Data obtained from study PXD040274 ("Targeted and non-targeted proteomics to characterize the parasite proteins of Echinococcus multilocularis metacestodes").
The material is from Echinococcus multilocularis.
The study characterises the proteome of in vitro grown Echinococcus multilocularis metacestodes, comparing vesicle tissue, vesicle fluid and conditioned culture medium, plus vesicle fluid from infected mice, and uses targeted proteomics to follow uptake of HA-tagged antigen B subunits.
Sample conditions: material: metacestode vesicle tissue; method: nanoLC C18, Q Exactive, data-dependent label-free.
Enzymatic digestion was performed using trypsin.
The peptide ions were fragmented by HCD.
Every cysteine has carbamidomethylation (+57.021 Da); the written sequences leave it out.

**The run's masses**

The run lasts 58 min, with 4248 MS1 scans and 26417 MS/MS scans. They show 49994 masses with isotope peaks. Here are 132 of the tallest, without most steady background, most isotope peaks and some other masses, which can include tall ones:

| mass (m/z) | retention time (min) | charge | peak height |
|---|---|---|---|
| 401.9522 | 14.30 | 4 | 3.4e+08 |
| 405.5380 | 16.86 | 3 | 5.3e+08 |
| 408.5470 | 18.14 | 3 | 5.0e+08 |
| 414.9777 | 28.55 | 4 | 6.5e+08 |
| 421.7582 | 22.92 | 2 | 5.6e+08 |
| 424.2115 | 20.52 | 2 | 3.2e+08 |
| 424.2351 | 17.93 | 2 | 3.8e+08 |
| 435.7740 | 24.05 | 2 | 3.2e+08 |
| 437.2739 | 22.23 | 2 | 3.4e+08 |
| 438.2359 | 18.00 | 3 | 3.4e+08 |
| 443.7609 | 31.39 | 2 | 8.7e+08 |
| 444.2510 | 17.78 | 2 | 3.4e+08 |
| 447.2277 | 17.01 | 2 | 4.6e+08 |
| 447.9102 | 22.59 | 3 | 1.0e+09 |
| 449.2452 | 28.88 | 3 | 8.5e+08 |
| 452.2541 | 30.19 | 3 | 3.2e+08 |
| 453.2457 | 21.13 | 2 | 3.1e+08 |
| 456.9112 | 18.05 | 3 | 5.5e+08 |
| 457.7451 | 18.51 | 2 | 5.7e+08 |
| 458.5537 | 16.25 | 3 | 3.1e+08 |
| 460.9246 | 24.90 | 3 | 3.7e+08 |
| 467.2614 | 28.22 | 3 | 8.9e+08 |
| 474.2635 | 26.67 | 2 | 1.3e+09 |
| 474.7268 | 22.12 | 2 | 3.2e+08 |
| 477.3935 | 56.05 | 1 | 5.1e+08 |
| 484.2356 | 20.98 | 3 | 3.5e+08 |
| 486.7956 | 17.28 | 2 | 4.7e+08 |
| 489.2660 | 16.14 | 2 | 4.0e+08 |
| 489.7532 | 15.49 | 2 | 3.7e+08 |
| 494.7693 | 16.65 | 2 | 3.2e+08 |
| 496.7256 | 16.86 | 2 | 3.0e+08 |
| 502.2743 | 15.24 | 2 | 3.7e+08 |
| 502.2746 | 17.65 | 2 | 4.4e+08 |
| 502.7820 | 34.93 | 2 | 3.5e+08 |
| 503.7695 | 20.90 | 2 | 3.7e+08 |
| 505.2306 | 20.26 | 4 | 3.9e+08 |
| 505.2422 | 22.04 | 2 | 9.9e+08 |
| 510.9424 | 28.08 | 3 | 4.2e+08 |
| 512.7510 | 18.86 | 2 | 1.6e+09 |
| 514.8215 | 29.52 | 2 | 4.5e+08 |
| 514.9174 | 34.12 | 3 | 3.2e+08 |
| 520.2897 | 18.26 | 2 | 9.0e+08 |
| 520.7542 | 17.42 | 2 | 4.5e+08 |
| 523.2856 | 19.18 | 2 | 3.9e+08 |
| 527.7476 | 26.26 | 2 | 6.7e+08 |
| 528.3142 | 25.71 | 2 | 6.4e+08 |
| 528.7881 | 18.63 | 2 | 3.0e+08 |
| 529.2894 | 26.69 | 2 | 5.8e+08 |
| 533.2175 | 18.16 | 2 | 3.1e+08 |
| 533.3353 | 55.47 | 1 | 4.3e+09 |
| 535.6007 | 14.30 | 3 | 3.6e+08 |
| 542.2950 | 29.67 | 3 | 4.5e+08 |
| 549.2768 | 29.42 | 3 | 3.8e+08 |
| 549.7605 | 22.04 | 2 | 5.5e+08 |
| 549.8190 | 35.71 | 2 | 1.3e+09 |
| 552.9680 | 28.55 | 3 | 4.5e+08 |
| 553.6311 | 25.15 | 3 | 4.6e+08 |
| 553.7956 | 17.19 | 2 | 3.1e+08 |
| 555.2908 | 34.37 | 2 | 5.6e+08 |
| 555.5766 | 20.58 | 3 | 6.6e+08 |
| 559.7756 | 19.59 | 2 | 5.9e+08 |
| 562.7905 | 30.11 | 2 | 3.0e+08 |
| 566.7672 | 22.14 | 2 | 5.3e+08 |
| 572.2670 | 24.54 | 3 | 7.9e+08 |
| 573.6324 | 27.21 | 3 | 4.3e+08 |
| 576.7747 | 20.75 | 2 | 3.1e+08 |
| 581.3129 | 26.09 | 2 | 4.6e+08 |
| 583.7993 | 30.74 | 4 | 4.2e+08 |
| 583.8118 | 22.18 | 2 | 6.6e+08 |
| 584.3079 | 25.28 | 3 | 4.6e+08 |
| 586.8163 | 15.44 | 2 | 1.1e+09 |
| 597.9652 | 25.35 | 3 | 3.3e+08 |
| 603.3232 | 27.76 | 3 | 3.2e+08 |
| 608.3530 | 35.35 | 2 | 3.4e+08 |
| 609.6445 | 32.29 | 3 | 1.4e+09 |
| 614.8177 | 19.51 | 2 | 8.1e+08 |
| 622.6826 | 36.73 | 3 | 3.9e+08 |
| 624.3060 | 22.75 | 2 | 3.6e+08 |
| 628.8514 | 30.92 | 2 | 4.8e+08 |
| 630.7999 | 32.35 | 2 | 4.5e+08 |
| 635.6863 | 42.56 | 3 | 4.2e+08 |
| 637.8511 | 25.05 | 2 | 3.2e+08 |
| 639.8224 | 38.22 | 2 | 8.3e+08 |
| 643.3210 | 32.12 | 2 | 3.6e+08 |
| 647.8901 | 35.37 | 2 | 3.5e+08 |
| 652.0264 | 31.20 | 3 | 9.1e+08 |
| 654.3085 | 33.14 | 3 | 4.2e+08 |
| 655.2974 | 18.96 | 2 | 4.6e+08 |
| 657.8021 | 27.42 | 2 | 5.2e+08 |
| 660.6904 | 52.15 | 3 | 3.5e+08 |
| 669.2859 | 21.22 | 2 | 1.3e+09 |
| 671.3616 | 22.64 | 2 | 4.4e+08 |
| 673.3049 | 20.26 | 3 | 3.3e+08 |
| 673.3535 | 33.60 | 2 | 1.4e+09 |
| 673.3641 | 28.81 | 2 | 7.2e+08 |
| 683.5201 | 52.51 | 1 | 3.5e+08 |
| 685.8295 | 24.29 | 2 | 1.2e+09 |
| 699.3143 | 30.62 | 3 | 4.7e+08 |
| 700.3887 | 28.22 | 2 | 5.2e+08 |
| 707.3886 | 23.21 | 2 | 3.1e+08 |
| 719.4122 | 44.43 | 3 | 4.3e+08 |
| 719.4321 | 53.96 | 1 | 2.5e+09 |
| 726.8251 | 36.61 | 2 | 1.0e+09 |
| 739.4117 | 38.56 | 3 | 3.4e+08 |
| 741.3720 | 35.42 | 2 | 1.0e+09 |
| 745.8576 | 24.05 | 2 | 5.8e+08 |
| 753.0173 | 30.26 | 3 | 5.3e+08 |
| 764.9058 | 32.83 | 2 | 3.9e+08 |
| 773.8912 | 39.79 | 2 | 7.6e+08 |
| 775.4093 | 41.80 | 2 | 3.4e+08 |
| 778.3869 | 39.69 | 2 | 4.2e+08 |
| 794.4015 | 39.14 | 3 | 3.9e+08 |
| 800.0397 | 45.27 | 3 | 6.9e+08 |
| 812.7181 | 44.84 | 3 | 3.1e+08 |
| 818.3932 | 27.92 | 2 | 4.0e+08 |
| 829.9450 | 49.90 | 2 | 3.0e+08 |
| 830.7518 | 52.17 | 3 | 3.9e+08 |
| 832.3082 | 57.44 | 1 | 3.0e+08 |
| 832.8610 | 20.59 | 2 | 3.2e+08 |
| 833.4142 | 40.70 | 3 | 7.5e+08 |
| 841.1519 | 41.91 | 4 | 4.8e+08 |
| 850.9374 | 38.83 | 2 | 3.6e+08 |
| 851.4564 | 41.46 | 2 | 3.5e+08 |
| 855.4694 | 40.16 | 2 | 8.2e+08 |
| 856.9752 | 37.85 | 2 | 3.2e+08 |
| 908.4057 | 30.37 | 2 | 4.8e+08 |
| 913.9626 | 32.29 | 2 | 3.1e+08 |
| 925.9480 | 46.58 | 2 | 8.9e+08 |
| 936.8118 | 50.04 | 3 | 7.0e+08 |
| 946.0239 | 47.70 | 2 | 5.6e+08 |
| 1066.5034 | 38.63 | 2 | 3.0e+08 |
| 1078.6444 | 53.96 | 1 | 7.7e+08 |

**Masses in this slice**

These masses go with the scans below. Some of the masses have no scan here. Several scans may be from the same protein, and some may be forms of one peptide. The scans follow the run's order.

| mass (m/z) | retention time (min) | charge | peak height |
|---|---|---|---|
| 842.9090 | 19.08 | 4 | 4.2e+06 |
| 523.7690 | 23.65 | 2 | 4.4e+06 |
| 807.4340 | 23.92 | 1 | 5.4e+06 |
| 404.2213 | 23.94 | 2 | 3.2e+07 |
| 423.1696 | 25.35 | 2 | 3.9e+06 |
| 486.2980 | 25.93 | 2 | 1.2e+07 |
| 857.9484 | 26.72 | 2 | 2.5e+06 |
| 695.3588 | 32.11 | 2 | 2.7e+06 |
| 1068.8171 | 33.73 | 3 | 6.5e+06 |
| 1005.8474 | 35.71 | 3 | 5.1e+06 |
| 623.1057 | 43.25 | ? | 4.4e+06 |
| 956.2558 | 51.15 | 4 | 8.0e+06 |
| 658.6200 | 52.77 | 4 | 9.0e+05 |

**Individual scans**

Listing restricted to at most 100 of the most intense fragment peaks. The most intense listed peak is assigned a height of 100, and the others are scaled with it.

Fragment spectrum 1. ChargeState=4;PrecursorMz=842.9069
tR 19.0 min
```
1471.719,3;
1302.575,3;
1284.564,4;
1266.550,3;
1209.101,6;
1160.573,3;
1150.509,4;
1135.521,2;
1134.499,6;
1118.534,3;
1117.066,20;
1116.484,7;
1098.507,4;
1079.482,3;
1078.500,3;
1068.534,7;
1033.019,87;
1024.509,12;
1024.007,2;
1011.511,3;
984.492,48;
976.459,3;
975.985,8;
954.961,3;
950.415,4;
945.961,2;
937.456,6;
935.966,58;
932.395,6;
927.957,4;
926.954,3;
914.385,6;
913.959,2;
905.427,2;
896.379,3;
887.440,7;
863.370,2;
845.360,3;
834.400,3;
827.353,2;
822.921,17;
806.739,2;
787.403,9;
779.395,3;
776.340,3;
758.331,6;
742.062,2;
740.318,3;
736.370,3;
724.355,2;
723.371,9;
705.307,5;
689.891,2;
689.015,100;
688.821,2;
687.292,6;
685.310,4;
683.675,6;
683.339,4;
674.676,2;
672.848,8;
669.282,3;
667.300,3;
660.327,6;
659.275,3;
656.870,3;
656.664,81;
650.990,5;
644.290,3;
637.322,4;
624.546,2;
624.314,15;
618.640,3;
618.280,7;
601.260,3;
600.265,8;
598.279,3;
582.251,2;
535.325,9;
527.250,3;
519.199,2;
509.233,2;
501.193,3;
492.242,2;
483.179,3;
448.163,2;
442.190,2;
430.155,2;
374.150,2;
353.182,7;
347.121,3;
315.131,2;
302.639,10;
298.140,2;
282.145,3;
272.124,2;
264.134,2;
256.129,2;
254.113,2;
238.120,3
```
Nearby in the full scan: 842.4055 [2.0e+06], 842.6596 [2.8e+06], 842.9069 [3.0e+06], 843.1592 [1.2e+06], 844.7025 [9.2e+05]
Interpreted peaks:
282.145 → y4²⁺
660.327 → y5 +P
637.322 → y11²⁺
672.848 → y12²⁺ +A
723.371 → y13²⁺ +T
787.403 → y14²⁺ +Q
822.921 → y15²⁺ +A
887.440 → y16²⁺ +E
935.966 → y17²⁺ +P
624.314 → y17³⁺
984.492 → y18²⁺ +P
656.664 → y18³⁺
1033.019 → y19²⁺ +P
689.015 → y19³⁺
1068.534 → y20²⁺ +A
1117.066 → y21²⁺ +P
1160.573 → y22²⁺ +S
1209.101 → y23²⁺ +P
519.199 → b6
618.280 → b7 +V
705.307 → b8 +S
776.340 → b9 +A
863.370 → b10 +S
950.415 → b11 +S
1134.499 → b13 +PS
1302.575 → b15 +PA
926.954 → y17-H2O²⁺
975.985 → y18-NH3²⁺
1024.007 → y19-H2O²⁺
1024.509 → y19-NH3²⁺
501.193 → b6-H2O
600.265 → b7-H2O
687.292 → b8-H2O
758.331 → b9-H2O
845.360 → b10-H2O
932.395 → b11-H2O
1116.484 → b13-H2O
1284.564 → b15-H2O
238.120 → int(SPA-H2O)
254.113 → int(SSP-H2O)
256.129 → int(SPA)
272.124 → int(SSP)
298.140 → int(PEA)
347.121 → int(GSSD)
353.182 → int(PSPA)
492.242 → int(PPPEA)
598.279 → int(PEAQTA)
Hits:
1. ATGSSDVSASSPSPAPPPEAQTASAPTTRPHHNR as its M+2 isotope	high

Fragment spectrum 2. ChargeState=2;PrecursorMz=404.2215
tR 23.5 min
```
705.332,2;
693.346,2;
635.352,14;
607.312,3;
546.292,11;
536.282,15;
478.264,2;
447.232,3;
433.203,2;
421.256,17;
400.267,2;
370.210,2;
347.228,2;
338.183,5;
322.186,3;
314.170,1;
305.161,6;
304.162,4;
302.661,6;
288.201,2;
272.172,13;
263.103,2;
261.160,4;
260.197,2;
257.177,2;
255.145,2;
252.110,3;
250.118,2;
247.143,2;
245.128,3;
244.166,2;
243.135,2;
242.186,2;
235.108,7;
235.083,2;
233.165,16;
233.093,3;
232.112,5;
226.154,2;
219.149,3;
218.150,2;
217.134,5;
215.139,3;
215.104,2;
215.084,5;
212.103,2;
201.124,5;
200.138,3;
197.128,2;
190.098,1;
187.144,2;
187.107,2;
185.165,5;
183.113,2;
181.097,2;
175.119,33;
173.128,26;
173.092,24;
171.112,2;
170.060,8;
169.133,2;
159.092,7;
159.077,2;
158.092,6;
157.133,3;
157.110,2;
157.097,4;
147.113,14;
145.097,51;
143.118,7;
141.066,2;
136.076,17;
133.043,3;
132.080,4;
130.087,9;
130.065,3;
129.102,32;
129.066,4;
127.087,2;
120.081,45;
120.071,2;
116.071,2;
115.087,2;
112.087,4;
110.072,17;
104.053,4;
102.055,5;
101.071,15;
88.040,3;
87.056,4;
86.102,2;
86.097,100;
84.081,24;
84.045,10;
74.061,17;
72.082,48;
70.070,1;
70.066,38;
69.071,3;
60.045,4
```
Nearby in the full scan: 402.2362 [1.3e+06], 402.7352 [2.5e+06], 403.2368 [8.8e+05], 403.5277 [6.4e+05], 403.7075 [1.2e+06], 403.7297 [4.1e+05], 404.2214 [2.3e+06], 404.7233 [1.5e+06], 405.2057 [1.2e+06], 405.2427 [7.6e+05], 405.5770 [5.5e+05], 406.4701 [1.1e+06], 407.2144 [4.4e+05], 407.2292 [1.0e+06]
Interpreted peaks:
175.119 → y1 +R
322.186 → y2 +F
421.256 → y3 +V
536.282 → y4 +D
635.352 → y5 +V
173.092 → b2 +TA
157.110 → y1-H2O
158.092 → y1-NH3
305.161 → y2-NH3
74.061 → a1
145.097 → a2
244.166 → a3
314.170 → int(VDV)
72.082 → Imm-V
88.040 → Imm-D
112.087 → Imm-R-NH3
120.081 → Imm-F
Hits:
1. TAVDVFR	high

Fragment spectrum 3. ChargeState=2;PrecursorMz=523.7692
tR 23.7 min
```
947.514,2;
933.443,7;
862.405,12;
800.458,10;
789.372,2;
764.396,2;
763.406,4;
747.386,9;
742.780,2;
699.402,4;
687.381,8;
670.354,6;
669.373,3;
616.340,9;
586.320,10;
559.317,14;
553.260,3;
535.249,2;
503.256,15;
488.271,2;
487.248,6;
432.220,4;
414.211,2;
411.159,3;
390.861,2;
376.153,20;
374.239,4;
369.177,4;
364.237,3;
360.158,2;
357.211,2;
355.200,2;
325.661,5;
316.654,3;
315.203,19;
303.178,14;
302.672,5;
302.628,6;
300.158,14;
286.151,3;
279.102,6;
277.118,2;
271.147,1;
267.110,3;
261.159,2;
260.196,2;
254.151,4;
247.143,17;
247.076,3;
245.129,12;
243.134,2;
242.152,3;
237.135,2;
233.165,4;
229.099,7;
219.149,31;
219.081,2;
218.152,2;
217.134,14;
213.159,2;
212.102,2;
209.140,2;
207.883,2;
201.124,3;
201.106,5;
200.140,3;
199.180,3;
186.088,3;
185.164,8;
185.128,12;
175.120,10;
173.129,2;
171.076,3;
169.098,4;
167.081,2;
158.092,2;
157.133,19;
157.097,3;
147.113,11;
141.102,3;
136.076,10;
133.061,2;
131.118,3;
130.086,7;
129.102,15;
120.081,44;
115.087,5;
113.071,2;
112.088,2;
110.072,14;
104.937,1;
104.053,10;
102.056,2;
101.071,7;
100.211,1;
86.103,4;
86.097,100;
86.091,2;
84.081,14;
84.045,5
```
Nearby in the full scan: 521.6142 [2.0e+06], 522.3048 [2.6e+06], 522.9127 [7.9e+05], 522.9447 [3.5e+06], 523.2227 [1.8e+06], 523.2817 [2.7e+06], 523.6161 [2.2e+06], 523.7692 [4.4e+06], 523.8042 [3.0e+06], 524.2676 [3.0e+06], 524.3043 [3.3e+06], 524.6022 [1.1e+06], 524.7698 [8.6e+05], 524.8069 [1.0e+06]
Interpreted peaks:
175.120 → y1 +R
303.178 → y2 +Q
432.220 → y3 +E
503.256 → y4 +A
616.340 → y5 +L
747.386 → y6 +M
862.405 → y7 +D
933.443 → y8 +A
185.128 → b2 +LA
300.158 → b3 +D
158.092 → y1-NH3
286.151 → y2-NH3
414.211 → y3-H2O
157.133 → a2
360.158 → int(DML)
84.045 → Imm-E-H2O
86.097 → Imm-L/I
101.071 → Imm-Q
102.056 → Imm-E
104.053 → Imm-M
112.088 → Imm-R-NH3
Hits:
1. LADMLAEQR	high
Probable second peptide in the scan: VFLQGQNIK/2 at m/z 523.80, with y1 147.113, b2 247.143, y2 260.196, y3 374.239, y5 559.317, y6 687.381, y7 800.458

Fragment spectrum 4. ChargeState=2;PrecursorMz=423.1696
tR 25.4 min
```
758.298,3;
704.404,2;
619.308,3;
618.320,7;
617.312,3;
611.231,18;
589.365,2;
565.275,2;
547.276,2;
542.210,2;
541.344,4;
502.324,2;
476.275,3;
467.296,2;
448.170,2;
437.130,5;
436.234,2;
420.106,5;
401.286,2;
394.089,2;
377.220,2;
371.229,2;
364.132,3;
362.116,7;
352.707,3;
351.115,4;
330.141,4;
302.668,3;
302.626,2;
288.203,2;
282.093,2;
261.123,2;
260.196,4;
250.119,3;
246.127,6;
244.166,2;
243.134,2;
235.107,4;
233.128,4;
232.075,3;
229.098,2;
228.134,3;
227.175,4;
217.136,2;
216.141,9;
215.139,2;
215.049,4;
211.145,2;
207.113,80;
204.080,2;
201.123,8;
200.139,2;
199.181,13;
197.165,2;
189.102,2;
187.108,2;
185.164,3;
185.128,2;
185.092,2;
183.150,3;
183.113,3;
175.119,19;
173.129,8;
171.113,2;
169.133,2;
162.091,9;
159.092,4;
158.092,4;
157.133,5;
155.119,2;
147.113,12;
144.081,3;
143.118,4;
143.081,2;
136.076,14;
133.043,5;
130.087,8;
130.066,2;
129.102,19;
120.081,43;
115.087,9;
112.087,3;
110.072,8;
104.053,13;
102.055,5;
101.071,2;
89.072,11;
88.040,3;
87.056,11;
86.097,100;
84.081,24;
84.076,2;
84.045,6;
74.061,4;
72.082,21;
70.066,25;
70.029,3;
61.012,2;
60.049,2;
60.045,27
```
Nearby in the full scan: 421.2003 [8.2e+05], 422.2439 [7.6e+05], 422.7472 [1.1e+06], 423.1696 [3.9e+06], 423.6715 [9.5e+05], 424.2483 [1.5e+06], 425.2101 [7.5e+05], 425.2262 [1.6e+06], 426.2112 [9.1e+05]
Interpreted peaks: -
Hits: unknown

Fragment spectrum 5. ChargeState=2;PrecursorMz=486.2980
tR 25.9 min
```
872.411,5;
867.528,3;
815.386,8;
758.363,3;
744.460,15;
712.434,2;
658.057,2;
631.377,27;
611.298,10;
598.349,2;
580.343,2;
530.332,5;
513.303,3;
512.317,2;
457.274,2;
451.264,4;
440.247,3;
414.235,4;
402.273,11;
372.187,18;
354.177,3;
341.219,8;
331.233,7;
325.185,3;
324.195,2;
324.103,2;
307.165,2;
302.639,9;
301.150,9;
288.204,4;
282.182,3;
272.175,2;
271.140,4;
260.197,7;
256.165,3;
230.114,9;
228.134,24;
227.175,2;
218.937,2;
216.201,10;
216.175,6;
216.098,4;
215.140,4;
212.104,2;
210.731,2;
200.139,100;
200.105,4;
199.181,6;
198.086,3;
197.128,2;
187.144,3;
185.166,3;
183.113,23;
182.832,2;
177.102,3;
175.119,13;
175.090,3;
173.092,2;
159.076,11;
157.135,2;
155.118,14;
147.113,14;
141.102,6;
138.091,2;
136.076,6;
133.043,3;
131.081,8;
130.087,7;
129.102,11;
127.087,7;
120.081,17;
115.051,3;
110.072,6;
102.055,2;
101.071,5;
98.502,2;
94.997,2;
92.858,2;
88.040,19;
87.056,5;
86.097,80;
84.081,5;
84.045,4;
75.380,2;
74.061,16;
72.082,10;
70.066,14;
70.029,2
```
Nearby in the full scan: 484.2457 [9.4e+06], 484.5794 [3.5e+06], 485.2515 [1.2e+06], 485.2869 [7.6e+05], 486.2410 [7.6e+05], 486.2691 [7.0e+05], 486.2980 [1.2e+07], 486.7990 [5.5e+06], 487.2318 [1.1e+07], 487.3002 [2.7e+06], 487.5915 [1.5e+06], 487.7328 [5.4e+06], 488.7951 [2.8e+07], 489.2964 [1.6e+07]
Interpreted peaks:
147.113 → y1 +K
260.197 → y2 +I
331.233 → y3 +A
402.273 → y4 +A
530.332 → y5 +Q
631.377 → y6 +T
744.460 → y7 +I
228.134 → b2 +NL
341.219 → b3 +I
129.102 → y1-H2O
130.087 → y1-NH3
513.303 → y5-NH3
324.195 → b3-NH3
87.056 → a1
200.139 → a2
187.144 → int(IT-CO)
197.128 → int(IT-H2O)
199.181 → int(LI-CO)
200.105 → int(QA)
212.104 → int(TQ-H2O)
215.140 → int(IT)
227.175 → int(LI)
230.114 → int(TQ)
256.165 → int(AAI)
271.140 → int(QAA)
301.150 → int(TQA)
372.187 → int(TQAA)
414.235 → int(ITQA)
74.061 → Imm-T
84.045 → Imm-Q-NH3
84.081 → Imm-K-NH3
86.097 → Imm-L/I
101.071 → Imm-Q
Hits:
1. NLITQAAIK	high

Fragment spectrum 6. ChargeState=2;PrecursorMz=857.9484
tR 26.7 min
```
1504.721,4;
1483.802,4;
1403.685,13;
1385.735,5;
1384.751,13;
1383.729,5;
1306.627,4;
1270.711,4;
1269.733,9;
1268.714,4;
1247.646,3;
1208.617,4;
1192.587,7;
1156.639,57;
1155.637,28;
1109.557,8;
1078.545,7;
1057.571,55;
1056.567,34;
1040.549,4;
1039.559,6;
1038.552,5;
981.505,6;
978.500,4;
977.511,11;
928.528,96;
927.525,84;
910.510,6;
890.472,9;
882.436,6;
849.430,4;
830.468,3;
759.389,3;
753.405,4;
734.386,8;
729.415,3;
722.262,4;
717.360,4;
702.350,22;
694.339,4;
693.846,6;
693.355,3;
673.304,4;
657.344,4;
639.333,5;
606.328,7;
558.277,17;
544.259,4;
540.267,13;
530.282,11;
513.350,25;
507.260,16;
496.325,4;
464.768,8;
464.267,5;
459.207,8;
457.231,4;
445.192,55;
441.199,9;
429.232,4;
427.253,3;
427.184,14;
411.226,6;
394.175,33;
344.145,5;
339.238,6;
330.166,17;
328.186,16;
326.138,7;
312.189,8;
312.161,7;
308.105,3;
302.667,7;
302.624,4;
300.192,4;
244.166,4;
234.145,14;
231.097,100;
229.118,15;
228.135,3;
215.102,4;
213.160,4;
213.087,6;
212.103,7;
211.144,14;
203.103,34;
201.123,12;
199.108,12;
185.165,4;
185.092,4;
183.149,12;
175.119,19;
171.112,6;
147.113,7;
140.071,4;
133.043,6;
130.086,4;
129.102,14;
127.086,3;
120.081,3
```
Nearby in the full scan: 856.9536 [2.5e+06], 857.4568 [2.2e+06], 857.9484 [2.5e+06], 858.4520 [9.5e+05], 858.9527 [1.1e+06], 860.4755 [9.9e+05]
Interpreted peaks:
147.113 → y1 +K
234.145 → y2 +S
394.175 → y3 +C
507.260 → y4 +I
606.328 → y5 +V
734.386 → y6 +Q
890.472 → y8 +GV
977.511 → y9 +S
1078.545 → y10 +T
1192.587 → y11 +N
1306.627 → y12 +N
1403.685 → y13 +P
702.350 → y13²⁺
1504.721 → y14 +T
211.144 → b2 +IP
312.189 → b3 +T
882.436 → b9
981.505 → b10 +V
1109.557 → b11 +Q
1208.617 → b12 +V
129.102 → y1-H2O
130.086 → y1-NH3
717.360 → y6-NH3
693.355 → y13-H2O²⁺
693.846 → y13-NH3²⁺
183.149 → a2
849.430 → p-NH3²⁺
133.043 → Imm-C(cam)
Hits:
1. IPTPNNTSGVQVICSK	fairly high
Probable second peptide in the scan: TEVDIVEPTSEPLKR/2 at m/z 856.96, with y1 175.119, b2 231.097, b3 330.166, b4 445.192, y4 513.350, b5 558.277, b6 657.344, y7 830.468, y8 927.525, y9 1056.567, y10 1155.637, y11 1268.714

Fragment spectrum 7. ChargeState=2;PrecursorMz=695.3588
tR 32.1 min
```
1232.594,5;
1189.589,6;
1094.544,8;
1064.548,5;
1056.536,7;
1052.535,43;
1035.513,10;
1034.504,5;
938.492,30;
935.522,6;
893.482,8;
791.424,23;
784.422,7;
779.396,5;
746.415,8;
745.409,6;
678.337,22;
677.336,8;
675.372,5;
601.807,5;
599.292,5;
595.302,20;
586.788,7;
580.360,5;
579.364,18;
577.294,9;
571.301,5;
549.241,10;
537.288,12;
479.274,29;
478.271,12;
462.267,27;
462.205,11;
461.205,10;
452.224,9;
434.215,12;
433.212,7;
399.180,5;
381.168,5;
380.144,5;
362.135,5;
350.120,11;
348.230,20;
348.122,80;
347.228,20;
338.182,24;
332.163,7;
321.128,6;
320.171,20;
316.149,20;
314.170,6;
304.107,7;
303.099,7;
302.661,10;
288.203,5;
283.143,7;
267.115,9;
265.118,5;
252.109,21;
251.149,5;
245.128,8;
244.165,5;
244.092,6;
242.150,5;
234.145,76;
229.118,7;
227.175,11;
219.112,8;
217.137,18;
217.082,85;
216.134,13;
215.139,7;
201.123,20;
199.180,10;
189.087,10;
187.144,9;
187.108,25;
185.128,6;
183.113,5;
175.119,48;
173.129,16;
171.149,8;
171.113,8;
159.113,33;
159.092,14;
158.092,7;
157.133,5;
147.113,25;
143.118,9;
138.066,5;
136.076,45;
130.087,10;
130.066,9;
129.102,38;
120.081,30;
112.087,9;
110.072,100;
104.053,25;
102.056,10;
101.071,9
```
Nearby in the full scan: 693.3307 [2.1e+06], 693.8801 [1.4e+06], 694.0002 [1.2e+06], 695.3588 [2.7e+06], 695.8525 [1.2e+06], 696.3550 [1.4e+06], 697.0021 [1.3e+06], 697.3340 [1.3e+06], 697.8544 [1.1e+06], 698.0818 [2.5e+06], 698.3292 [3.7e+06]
Interpreted peaks:
175.119 → y1 +R
462.267 → y4 +SLS
577.294 → y5 +D
678.337 → y6 +T
791.424 → y7 +L
938.492 → y8 +F
1052.535 → y9 +N
1189.589 → y10 +H
595.302 → y10²⁺
201.123 → b2 +SL
338.182 → b3 +H
452.224 → b4 +N
599.292 → b5 +F
158.092 → y1-NH3
1035.513 → y9-NH3
586.788 → y10-NH3²⁺
183.113 → b2-H2O
320.171 → b3-H2O
434.215 → b4-H2O
173.129 → a2
571.301 → a5
316.149 → int(DSL)
110.072 → Imm-H
112.087 → Imm-R-NH3
120.081 → Imm-F
Hits:
1. SLHNFLTDSLSR	high

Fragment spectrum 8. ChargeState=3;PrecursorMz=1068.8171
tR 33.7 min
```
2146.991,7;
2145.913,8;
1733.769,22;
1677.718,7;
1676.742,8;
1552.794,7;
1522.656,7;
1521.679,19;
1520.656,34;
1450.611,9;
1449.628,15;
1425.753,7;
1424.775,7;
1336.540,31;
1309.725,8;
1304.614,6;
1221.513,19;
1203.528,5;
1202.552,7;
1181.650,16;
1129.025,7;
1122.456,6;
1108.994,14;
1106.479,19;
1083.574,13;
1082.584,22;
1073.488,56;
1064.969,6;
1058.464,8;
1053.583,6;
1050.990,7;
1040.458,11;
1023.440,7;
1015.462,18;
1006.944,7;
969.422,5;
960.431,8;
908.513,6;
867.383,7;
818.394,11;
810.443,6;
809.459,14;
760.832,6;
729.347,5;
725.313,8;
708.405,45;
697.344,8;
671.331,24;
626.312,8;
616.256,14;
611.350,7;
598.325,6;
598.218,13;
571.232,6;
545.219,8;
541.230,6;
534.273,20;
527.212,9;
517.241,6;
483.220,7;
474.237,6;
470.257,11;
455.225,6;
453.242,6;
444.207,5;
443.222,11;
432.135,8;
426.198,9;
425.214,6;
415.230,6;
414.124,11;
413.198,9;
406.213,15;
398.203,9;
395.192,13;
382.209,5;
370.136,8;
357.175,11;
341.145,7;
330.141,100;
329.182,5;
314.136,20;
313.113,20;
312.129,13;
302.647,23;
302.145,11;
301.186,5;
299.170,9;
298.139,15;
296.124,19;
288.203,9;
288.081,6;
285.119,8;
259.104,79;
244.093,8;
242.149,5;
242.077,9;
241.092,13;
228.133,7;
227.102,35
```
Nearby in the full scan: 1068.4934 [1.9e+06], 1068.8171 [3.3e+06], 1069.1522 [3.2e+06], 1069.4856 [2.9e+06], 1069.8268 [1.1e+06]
Interpreted peaks:
406.213 → y3 +CVK
534.273 → y4 +Q
671.331 → y5 +H
818.394 → y6 +F
1106.479 → y8 +CQ
1221.513 → y9 +D
1336.540 → y10 +D
1449.628 → y11 +I
725.313 → y11²⁺
1520.656 → y12 +A
760.832 → y12²⁺
1676.742 → y14 +GV
1733.769 → y15 +G
867.383 → y15²⁺
960.431 → y17²⁺ +SV
1073.488 → y19²⁺ +PE
1108.994 → y20²⁺ +A
259.104 → b3 +NSG
330.141 → b4 +A
443.222 → b5 +I
1058.464 → b12
517.241 → y4-NH3
1064.969 → y19-NH3²⁺
241.092 → b3-H2O
242.077 → b3-NH3
312.129 → b4-H2O
313.113 → b4-NH3
425.214 → b5-H2O
426.198 → b5-NH3
483.220 → b6-NH3
969.422 → b11-H2O
1040.458 → b12-H2O
302.145 → a4
415.230 → a5
227.102 → int(PE)
228.133 → int(GVA)
242.149 → int(GAI)
288.081 → int(GDD)
296.124 → int(PES-H2O)
298.139 → int(APE)
299.170 → int(GAIG)
314.136 → int(PES)
329.182 → int(SGAI)
413.198 → int(PESV)
Hits:
1. NSGAIGSGDDLAPESVGGVAIDDCQFHQCVK as its M+1 isotope	high

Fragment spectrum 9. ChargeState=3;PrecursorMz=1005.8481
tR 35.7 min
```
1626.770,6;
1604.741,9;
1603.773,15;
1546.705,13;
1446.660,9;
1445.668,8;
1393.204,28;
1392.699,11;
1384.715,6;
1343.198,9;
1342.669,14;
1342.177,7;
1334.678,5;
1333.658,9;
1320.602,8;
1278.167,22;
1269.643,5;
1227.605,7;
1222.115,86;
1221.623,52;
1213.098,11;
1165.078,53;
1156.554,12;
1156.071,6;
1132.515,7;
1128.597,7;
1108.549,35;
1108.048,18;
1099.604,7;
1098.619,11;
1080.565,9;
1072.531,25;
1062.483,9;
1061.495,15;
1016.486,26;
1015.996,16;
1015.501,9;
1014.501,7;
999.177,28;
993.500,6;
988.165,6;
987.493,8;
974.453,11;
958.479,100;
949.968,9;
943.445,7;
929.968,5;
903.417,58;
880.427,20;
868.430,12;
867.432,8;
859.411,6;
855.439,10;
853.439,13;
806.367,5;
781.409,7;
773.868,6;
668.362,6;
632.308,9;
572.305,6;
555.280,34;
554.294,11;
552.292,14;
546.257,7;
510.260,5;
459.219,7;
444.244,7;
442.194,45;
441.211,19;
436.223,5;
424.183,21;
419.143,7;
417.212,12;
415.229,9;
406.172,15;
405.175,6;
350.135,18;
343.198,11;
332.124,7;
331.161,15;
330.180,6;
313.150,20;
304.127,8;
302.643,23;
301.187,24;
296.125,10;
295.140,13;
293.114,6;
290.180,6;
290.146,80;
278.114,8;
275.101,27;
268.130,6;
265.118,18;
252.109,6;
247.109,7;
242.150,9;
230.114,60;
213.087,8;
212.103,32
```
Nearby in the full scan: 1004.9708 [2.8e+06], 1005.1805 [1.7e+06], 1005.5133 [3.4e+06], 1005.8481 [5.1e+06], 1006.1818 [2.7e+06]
Interpreted peaks:
290.146 → y2 +DR
405.175 → y3 +D
806.367 → y7
903.417 → y8 +P
974.453 → y9 +A
1061.495 → y10 +S
1132.515 → y11 +A
1320.602 → y13 +ST
1603.773 → y16 +PSV
880.427 → y17²⁺ +R
929.968 → y18²⁺ +V
958.479 → y19²⁺ +G
1015.996 → y20²⁺ +D
1072.531 → y21²⁺ +L
1108.048 → y22²⁺ +A
1165.078 → y23²⁺ +N
1221.623 → y24²⁺ +L
1278.167 → y25²⁺ +L
1342.177 → y26²⁺ +Q
1392.699 → y27²⁺ +T
230.114 → b2 +QT
331.161 → b3 +T
459.219 → b4 +Q
572.305 → b5 +L
949.968 → y19-NH3²⁺
1156.071 → y23-H2O²⁺
1156.554 → y23-NH3²⁺
1213.098 → y24-NH3²⁺
1269.643 → y25-NH3²⁺
1333.658 → y26-NH3²⁺
212.103 → b2-H2O
213.087 → b2-NH3
313.150 → b3-H2O
441.211 → b4-H2O
442.194 → b4-NH3
554.294 → b5-H2O
555.280 → b5-NH3
668.362 → b6-NH3
781.409 → b7-H2O
853.439 → b8-NH3
1080.565 → b10-H2O
999.177 → p-H2O³⁺
242.150 → int(QL)
343.198 → int(TQL)
444.244 → int(TTQL)
1108.549 → y22²⁺ isotope
1222.115 → y24²⁺ isotope
1342.669 → y26²⁺ isotope
1393.204 → y27²⁺ isotope
Hits:
1. QTTQLLNALDGVRPSVSTASAPSTNVDDR as its M+2 isotope	high

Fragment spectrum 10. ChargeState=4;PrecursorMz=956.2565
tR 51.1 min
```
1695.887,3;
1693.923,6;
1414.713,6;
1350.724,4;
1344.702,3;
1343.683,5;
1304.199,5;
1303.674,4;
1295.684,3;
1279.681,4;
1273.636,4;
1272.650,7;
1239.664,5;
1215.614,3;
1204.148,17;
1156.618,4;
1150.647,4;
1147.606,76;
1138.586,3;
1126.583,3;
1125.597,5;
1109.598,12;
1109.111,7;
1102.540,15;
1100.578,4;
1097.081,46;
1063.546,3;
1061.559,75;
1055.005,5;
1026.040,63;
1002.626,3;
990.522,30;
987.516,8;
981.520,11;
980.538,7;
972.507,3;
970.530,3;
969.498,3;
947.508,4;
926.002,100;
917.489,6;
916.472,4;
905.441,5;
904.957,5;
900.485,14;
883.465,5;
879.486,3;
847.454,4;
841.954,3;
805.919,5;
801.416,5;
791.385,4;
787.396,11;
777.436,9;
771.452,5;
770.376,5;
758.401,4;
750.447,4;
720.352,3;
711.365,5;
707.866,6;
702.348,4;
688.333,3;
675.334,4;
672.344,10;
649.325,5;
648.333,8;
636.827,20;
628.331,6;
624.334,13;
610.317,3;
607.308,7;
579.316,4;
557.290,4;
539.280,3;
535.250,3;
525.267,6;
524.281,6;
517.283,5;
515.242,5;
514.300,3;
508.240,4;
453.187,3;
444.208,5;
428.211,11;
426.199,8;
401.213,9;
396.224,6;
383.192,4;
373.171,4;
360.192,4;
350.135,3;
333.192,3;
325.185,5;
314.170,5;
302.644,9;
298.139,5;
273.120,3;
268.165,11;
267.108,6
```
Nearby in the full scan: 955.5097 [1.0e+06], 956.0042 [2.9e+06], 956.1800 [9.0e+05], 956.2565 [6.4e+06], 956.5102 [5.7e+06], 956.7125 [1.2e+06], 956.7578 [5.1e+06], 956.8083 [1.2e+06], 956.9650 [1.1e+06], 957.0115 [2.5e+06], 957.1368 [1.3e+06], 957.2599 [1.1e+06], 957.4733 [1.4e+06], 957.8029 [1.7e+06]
Interpreted peaks: -
Hits: not identified

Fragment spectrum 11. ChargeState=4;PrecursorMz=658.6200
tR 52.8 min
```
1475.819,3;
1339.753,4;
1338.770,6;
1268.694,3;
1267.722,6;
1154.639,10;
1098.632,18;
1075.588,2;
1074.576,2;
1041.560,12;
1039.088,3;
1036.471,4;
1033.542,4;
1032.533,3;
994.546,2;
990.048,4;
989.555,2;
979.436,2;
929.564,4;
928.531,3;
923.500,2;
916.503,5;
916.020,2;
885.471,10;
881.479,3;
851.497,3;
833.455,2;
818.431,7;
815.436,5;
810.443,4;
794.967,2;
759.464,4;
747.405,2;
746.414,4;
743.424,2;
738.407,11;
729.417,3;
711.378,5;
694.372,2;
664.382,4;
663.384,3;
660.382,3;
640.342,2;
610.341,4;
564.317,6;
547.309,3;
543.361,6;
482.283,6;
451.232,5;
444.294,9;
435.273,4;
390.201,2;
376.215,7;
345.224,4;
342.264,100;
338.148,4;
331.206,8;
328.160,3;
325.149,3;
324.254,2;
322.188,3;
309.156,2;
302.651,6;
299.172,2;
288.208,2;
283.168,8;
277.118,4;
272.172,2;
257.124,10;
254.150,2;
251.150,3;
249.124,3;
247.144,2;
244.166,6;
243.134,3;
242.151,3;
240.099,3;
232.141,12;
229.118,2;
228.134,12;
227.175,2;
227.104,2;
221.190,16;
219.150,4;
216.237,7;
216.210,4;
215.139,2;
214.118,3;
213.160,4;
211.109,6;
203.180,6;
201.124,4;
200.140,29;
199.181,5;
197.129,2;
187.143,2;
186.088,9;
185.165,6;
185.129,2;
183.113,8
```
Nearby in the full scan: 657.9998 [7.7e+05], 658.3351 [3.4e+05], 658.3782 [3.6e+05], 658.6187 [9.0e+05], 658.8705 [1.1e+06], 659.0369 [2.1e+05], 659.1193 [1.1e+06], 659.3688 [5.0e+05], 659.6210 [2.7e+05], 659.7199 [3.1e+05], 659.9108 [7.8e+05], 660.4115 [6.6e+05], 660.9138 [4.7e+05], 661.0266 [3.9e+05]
Interpreted peaks:
232.141 → y2 +GR
345.224 → y3 +L
482.283 → y4 +H
610.341 → y5 +Q
738.407 → y6 +Q
885.471 → y7 +F
1041.560 → y9 +GV
1154.639 → y10 +L
1267.722 → y11 +I
1338.770 → y12 +A
1475.819 → y13 +H
794.967 → y14²⁺ +L
851.497 → y15²⁺ +L
916.020 → y16²⁺ +E
989.555 → y17²⁺ +F
1039.088 → y18²⁺ +V
228.134 → b2 +NL
1075.588 → b20²⁺
211.109 → b2-NH3
325.149 → b3-NH3
200.140 → a2
214.118 → int(AAA)
242.151 → int(AAV)
257.124 → int(NAA)
299.172 → int(LNA)
322.188 → int(LHA)
328.160 → int(NAAA)
390.201 → int(FEL)
435.273 → int(LLHA)
Hits:
1. NLNAAAVFELLHAILGVFQQHLGR	high
Probable second peptide in the scan: EAHILVTATGCCDVIVGR/3 at m/z 657.66, with y3 331.206, b3 338.148, y4 444.294, b4 451.232, y5 543.361, b5 564.317, b6 663.384

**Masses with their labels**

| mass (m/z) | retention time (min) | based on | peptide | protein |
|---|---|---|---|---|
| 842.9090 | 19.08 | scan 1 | ATGSSDVSASSPSPAPPPEAQTASAPTTRPHHNR as its M+2 isotope | Scythe:bat3 (A0A087W0U6) |
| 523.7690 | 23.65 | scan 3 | LADMLAEQR | Scythe:bat3 (A0A087W0U6) |
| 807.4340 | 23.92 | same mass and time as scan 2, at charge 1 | TAVDVFR | AP 2 complex subunit mu 1 (A0A068Y255) |
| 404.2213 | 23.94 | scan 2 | TAVDVFR | AP 2 complex subunit mu 1 (A0A068Y255) |
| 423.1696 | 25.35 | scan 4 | no label | - |
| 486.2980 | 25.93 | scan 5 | NLITQAAIK | AP 2 complex subunit mu 1 (A0A068Y255) |
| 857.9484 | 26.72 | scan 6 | IPTPNNTSGVQVICSK | AP 2 complex subunit mu 1 (A0A068Y255) |
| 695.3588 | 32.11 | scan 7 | SLHNFLTDSLSR | Scythe:bat3 (A0A087W0U6) |
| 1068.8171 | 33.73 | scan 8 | NSGAIGSGDDLAPESVGGVAIDDCQFHQCVK as its M+1 isotope | AP 2 complex subunit mu 1 (A0A068Y255) |
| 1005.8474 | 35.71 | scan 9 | QTTQLLNALDGVRPSVSTASAPSTNVDDR as its M+2 isotope | Scythe:bat3 (A0A087W0U6) |
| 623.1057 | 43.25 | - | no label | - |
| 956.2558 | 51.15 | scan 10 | no label | - |
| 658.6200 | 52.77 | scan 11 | NLNAAAVFELLHAILGVFQQHLGR | AP 2 complex subunit mu 1 (A0A068Y255) |

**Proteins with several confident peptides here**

- Scans 1, 3, 7 and 9: 4 peptides of Scythe:bat3 (EmuJ_000199600, A0A087W0U6). These scans cover residues 126-154, 185-193, 313-346 and 853-864 of its 1283 residues.
- Scans 2, 5, 6, 8 and 11: 5 peptides of AP 2 complex subunit mu 1 (EmuJ_000440900, A0A068Y255). These scans cover residues 27-33, 72-95, 131-139, 226-256 and 327-342 of its 439 residues.